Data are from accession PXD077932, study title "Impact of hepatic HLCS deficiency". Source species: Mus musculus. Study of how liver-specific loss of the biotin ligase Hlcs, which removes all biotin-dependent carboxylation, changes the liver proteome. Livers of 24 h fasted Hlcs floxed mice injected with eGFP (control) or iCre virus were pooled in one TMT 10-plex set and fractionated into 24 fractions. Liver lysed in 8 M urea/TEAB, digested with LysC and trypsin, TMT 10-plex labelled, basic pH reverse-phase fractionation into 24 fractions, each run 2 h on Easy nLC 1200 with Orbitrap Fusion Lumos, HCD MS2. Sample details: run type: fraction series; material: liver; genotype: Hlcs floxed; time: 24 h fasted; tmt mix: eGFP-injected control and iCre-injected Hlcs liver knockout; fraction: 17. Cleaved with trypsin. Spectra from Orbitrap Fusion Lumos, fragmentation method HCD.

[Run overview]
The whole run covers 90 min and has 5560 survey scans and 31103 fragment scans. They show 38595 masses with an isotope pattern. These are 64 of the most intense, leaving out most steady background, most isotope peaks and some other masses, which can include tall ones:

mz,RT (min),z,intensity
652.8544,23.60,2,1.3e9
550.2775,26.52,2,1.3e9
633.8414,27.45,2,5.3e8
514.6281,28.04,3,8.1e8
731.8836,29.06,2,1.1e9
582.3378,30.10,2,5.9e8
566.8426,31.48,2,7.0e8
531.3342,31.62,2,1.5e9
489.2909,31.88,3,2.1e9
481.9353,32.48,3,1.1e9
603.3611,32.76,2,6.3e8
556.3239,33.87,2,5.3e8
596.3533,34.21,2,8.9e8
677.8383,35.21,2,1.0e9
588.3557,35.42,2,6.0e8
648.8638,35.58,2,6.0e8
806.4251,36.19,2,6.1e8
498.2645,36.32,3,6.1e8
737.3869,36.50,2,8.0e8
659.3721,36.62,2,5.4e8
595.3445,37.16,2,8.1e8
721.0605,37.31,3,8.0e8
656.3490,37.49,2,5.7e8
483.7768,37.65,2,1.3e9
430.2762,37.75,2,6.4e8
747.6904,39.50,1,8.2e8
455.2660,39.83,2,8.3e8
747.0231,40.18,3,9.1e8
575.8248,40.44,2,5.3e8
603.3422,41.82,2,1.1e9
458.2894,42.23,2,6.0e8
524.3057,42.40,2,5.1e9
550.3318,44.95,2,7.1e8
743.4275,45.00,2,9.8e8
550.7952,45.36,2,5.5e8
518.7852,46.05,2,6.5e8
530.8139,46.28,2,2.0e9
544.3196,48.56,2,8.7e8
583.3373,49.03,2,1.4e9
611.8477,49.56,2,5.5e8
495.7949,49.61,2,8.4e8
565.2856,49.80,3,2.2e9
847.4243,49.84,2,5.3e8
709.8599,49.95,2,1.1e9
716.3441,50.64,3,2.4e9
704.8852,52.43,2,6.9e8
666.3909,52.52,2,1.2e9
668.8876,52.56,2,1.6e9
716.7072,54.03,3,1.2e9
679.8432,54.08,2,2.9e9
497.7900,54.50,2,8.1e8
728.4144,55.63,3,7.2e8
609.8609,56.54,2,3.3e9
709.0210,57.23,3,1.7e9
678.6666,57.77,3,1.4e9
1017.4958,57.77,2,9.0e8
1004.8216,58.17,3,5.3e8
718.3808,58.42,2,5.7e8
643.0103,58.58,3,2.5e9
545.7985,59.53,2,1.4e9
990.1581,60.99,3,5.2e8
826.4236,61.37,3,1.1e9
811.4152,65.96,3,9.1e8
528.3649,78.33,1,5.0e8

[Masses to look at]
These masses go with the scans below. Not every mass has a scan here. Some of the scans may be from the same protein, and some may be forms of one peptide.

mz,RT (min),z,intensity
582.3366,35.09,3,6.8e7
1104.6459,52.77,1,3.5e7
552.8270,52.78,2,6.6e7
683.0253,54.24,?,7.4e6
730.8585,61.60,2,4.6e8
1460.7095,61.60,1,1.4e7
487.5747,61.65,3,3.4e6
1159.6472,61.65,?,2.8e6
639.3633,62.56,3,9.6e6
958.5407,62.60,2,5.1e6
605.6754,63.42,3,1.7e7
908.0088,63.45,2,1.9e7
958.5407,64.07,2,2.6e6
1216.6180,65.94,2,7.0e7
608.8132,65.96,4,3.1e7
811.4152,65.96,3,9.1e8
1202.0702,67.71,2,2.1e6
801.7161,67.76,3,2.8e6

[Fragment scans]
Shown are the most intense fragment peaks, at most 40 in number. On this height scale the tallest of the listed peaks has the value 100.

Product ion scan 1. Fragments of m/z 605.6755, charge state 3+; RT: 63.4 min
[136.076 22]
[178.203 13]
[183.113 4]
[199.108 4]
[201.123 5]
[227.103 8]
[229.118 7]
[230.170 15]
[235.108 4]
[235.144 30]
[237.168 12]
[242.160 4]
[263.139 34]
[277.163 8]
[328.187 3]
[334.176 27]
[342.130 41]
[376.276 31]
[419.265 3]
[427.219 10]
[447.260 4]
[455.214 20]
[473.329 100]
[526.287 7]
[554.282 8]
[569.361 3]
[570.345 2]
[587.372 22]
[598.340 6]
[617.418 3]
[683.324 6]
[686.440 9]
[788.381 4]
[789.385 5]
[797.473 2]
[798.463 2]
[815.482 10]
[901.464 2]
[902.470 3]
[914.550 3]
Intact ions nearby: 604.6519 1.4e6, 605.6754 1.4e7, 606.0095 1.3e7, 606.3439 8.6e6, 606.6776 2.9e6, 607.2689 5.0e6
Explained peaks:
376.276,y1 +K[TMT6plex]
473.329,y2 +P
237.168,y2²⁺
587.372,y3 +N
686.440,y4 +V
815.482,y5 +E
914.550,y6 +V
263.139,b2 +VY
334.176,b3 +A
447.260,b4 +L
788.381,b7 +PED
901.464,b8 +L
569.361,y3-H2O
570.345,y3-NH3
797.473,y5-H2O
798.463,y5-NH3
235.144,a2
419.265,a4
199.108,int. PE-CO
201.123,int. DL-CO
227.103,int. PE
229.118,int. DL
235.108,int. YA
328.187,int. DLV
342.130,int. PED
455.214,int. LPED
554.282,int. PEDLV
683.324,int. PEDLVE
136.076,Y immonium
230.170,cleaved tag
First choice: VYALPEDLVEVNPK[TMT6plex] - near certain, 99%
Protein: Plastin-2 (Lcp1, Q61233)

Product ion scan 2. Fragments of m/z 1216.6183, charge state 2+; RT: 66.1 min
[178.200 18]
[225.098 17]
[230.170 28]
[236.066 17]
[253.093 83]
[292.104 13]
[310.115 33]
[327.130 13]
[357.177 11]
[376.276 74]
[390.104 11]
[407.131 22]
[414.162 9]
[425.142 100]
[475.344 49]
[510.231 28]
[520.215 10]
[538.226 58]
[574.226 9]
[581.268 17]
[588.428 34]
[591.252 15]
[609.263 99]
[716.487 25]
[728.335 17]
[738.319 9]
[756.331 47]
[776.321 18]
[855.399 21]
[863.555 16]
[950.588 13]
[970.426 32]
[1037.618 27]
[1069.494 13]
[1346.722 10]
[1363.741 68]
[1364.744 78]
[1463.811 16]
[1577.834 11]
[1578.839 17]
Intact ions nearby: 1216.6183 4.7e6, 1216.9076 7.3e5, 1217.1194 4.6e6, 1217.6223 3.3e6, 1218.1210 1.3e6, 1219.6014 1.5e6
Explained peaks:
376.276,y1 +K[TMT6plex]
475.344,y2 +V
588.428,y3 +I
716.487,y4 +Q
863.555,y5 +F
950.588,y6 +S
1037.618,y7 +S
1363.741,y10 +PND
1577.834,y12 +DV
253.093,b2 +DH
310.115,b3 +G
425.142,b4 +D
538.226,b5 +L
609.263,b6 +A
756.331,b7 +F
855.399,b8 +V
970.426,b9 +D
1069.494,b10 +V
1346.722,y10-NH3
292.104,b3-H2O
407.131,b4-H2O
520.215,b5-H2O
591.252,b6-H2O
738.319,b7-H2O
225.098,a2
510.231,a5
581.268,a6
728.335,a7
327.130,int. PND
357.177,int. GDLA
414.162,int. PNDS
230.170,cleaved tag
1364.744,y10 iso1
1578.839,y12 iso1
First choice: DHGDLAFVDVPNDSSFQIVK[TMT6plex] - near certain, 99%
Protein: Arginase-1 (Arg1, Q61176)

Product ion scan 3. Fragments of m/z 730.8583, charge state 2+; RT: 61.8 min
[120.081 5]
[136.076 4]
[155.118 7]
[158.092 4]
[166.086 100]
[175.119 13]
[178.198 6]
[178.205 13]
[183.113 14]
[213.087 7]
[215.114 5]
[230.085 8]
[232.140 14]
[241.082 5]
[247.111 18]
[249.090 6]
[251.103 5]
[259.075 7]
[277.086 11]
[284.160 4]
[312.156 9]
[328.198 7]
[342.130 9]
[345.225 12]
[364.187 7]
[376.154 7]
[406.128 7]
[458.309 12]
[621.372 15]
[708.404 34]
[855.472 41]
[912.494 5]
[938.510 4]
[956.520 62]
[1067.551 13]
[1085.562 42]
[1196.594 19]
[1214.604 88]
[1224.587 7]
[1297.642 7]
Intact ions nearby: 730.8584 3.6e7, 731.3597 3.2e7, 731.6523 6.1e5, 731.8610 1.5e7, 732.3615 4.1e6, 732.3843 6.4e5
Explained peaks:
175.119,y1 +R
232.140,y2 +G
345.225,y3 +L
458.309,y4 +L
621.372,y5 +Y
708.404,y6 +S
855.472,y7 +F
956.520,y8 +T
1085.562,y9 +E
1214.604,y10 +E
247.111,b2 +VM[Oxidation]
376.154,b3 +E
158.092,y1-NH3
215.114,y2-NH3
328.198,y3-NH3
938.510,y8-H2O
1067.551,y9-H2O
1196.594,y10-H2O
1297.642,y11-CH4SO
183.113,b2-CH4SO
312.156,b3-CH4SO
249.090,int. M[Oxidation]E-CO
251.103,int. SY
259.075,int. M[Oxidation]E-H2O
277.086,int. M[Oxidation]E
364.187,int. SYL
406.128,int. M[Oxidation]EE
120.081,F immonium
136.076,Y immonium
First choice: VM[Oxidation]EETFSYLLGR - near certain, 99%
Protein: Arginase-1 (Arg1, Q61176)

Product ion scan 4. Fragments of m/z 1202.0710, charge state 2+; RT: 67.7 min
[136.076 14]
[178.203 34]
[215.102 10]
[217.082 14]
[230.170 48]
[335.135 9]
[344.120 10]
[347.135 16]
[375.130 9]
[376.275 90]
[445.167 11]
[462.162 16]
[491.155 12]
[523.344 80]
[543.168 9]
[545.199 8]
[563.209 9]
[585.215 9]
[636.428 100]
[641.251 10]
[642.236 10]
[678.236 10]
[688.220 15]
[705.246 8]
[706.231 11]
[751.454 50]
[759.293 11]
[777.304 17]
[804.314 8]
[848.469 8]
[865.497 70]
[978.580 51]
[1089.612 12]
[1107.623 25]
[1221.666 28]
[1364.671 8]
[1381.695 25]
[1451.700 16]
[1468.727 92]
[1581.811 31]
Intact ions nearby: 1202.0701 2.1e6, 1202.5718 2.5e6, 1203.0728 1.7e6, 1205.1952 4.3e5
Explained peaks:
376.275,y1 +K[TMT6plex]
523.344,y2 +F
636.428,y3 +L
751.454,y4 +D
865.497,y5 +N
978.580,y6 +L
1107.623,y7 +E
1221.666,y8 +N
1381.695,y9 +C[Carbamidomethyl]
1468.727,y10 +S
1581.811,y11 +I
215.102,b2 +VD
848.469,y5-NH3
1089.612,y7-H2O
1364.671,y9-NH3
1451.700,y10-NH3
585.215,b6-NH3
641.251,b7-H2O
642.236,b7-NH3
804.314,b8-H2O
217.082,int. DT
335.135,int. NGY
344.120,int. DGNG
491.155,int. SC[Carbamidomethyl]NE
136.076,Y immonium
230.170,cleaved tag
First choice: VDTDGNGYISC[Carbamidomethyl]NELNDLFK[TMT6plex] - near certain, 99%
Protein: Plastin-2 (Lcp1, Q61233)

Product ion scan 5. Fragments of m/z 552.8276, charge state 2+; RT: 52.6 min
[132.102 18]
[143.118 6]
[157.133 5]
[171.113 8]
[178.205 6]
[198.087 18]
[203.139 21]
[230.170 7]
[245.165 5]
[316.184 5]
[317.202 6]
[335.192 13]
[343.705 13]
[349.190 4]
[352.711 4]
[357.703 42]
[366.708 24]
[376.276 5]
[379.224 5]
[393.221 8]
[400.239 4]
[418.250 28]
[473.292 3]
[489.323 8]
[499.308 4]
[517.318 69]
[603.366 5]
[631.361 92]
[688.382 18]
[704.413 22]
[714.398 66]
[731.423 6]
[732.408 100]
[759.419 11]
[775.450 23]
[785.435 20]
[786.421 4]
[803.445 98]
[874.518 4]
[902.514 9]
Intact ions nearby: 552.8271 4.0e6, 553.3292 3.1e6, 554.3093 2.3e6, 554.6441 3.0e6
Explained peaks:
132.102,y1 +L
203.139,y2 +A
317.202,b1 +[TMT6plex]-S
418.250,b2 +T
517.318,b3 +V
631.361,b4 +N
732.408,b5 +T
803.445,b6 +A
902.514,b7 +V
400.239,b2-H2O
499.308,b3-H2O
714.398,b5-H2O
785.435,b6-H2O
786.421,b6-NH3
489.323,a3
603.366,a4
704.413,a5
775.450,a6
874.518,a7
143.118,int. AV-CO
171.113,int. AV
230.170,cleaved tag
First choice: [TMT6plex]-STVNTAVAL - near certain, 99%
Protein: Arginase-1 (Arg1, Q61176)

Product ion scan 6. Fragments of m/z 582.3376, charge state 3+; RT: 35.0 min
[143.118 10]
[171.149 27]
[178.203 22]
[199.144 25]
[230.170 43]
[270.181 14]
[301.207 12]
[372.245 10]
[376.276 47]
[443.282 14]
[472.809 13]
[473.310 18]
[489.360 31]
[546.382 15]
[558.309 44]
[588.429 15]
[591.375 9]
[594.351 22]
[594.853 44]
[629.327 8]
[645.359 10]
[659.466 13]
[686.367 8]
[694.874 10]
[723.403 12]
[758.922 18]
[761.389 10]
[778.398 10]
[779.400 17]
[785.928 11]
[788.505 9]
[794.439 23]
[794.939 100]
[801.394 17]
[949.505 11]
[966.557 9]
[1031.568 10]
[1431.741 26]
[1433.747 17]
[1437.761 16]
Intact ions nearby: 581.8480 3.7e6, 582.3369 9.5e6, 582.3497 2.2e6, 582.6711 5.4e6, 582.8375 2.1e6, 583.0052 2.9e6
Explained peaks:
376.276,y1 +K[TMT6plex]
489.360,y2 +L
588.429,y3 +V
659.466,y4 +A
788.505,y5 +E
472.809,y6²⁺ +R
594.351,y8²⁺ +QD
301.207,b1 +[TMT6plex]-A
372.245,b2 +A
443.282,b3 +A
558.309,b4 +D
686.367,b5 +Q
801.394,b6 +D
230.170,cleaved tag
First choice: [TMT6plex]-AAADQDREAVLK[TMT6plex] - near certain, 99%
Protein: Atypical kinase COQ8A, mitochondrial (Coq8a, Q60936)

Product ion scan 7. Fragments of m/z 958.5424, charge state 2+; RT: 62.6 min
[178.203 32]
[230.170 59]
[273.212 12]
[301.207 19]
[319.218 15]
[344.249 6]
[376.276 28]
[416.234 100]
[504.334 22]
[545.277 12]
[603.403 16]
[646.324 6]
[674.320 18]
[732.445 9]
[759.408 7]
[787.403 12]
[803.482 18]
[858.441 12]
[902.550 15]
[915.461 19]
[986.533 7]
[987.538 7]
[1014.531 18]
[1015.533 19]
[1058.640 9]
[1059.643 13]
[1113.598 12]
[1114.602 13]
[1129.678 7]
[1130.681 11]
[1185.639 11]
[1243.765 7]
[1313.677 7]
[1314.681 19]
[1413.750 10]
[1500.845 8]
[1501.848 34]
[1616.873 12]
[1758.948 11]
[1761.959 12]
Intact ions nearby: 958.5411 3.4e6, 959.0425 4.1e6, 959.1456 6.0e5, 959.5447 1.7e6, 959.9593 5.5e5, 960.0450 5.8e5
Explained peaks:
376.276,y1 +K[TMT6plex]
504.334,y2 +Q
603.403,y3 +V
732.445,y4 +E
803.482,y5 +A
902.550,y6 +V
1058.640,y8 +GV
1129.678,y9 +A
1500.845,y12 +EEL
301.207,b1 +[TMT6plex]-A
416.234,b2 +N[Deamidated]
545.277,b3 +E
674.320,b4 +E
787.403,b5 +L
858.441,b6 +A
915.461,b7 +G
1014.531,b8 +V
1113.598,b9 +V
1313.677,b11 +AE
273.212,a1
646.324,a4
759.408,a5
986.533,a8
230.170,cleaved tag
987.538,a8 iso1
1015.533,b8 iso1
1114.602,b9 iso1
First choice: [TMT6plex]-AN[Deamidated]EELAGVVAEVQK[TMT6plex] - near certain, 99%
Protein: Arginase-1 (Arg1, Q61176)

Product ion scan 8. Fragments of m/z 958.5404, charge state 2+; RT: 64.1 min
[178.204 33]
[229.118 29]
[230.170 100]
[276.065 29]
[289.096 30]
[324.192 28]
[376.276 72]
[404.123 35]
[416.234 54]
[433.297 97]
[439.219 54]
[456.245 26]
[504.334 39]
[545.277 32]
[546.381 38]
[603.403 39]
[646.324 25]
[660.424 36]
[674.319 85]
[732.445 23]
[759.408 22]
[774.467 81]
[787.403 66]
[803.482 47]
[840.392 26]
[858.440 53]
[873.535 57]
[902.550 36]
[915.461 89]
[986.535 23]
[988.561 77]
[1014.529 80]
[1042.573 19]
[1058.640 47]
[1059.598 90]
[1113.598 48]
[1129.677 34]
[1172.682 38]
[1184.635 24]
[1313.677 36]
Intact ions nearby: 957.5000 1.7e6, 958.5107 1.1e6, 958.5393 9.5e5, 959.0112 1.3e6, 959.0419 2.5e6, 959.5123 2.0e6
Same precursor as scan 7, but 2 min later. Recurring here: that scan's y1, y2, y3, y4, y5, y6, y8 and y9.
Explained peaks:
376.276,y1 +K[TMT6plex]
504.334,y2 +Q
603.403,y3 +V
732.445,y4 +E
803.482,y5 +A
902.550,y6 +V
1058.640,y8 +GV
1129.677,y9 +A
416.234,b2 +[TMT6plex]-AN[Deamidated]
545.277,b3 +E
674.319,b4 +E
787.403,b5 +L
858.440,b6 +A
915.461,b7 +G
1014.529,b8 +V
1113.598,b9 +V
1184.635,b10 +A
1313.677,b11 +E
646.324,a4
759.408,a5
986.535,a8
229.118,int. EV
230.170,cleaved tag
First choice: [TMT6plex]-AN[Deamidated]EELAGVVAEVQK[TMT6plex] - near certain, 98%
Protein: Arginase-1 (Arg1, Q61176)

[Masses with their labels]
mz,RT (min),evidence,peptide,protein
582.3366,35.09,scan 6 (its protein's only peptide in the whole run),[TMT6plex]-AAADQDREAVLK[TMT6plex],Coq8a (rests on one peptide)
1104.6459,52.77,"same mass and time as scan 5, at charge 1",[TMT6plex]-STVNTAVAL,Arg1
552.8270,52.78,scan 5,[TMT6plex]-STVNTAVAL,Arg1
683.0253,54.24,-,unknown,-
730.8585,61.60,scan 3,VM[Oxidation]EETFSYLLGR,Arg1
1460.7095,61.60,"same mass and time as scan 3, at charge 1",VM[Oxidation]EETFSYLLGR,Arg1
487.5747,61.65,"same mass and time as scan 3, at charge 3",VM[Oxidation]EETFSYLLGR,Arg1
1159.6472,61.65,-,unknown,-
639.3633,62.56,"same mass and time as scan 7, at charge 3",[TMT6plex]-AN[Deamidated]EELAGVVAEVQK[TMT6plex],Arg1
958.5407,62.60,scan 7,[TMT6plex]-AN[Deamidated]EELAGVVAEVQK[TMT6plex],Arg1
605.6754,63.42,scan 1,VYALPEDLVEVNPK[TMT6plex],Lcp1
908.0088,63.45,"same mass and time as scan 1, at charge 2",VYALPEDLVEVNPK[TMT6plex],Lcp1
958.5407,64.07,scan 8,[TMT6plex]-AN[Deamidated]EELAGVVAEVQK[TMT6plex],Arg1
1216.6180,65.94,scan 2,DHGDLAFVDVPNDSSFQIVK[TMT6plex],Arg1
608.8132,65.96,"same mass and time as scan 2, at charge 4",DHGDLAFVDVPNDSSFQIVK[TMT6plex],Arg1
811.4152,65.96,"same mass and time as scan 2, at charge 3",DHGDLAFVDVPNDSSFQIVK[TMT6plex],Arg1
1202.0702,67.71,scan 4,VDTDGNGYISC[Carbamidomethyl]NELNDLFK[TMT6plex],Lcp1
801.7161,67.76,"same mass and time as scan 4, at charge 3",VDTDGNGYISC[Carbamidomethyl]NELNDLFK[TMT6plex],Lcp1

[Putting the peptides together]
- Scans 1 and 4: 2 peptides of Plastin-2 (Lcp1, Q61233). These scans cover residues 21-39 and 597-610 of its 627 residues.
- Scans 2, 3, 5, 7 and 8: 4 peptides of Arginase-1 (Arg1, Q61176). These scans cover residues 49-68, 76-89, 211-222 and 291-299 of its 323 residues.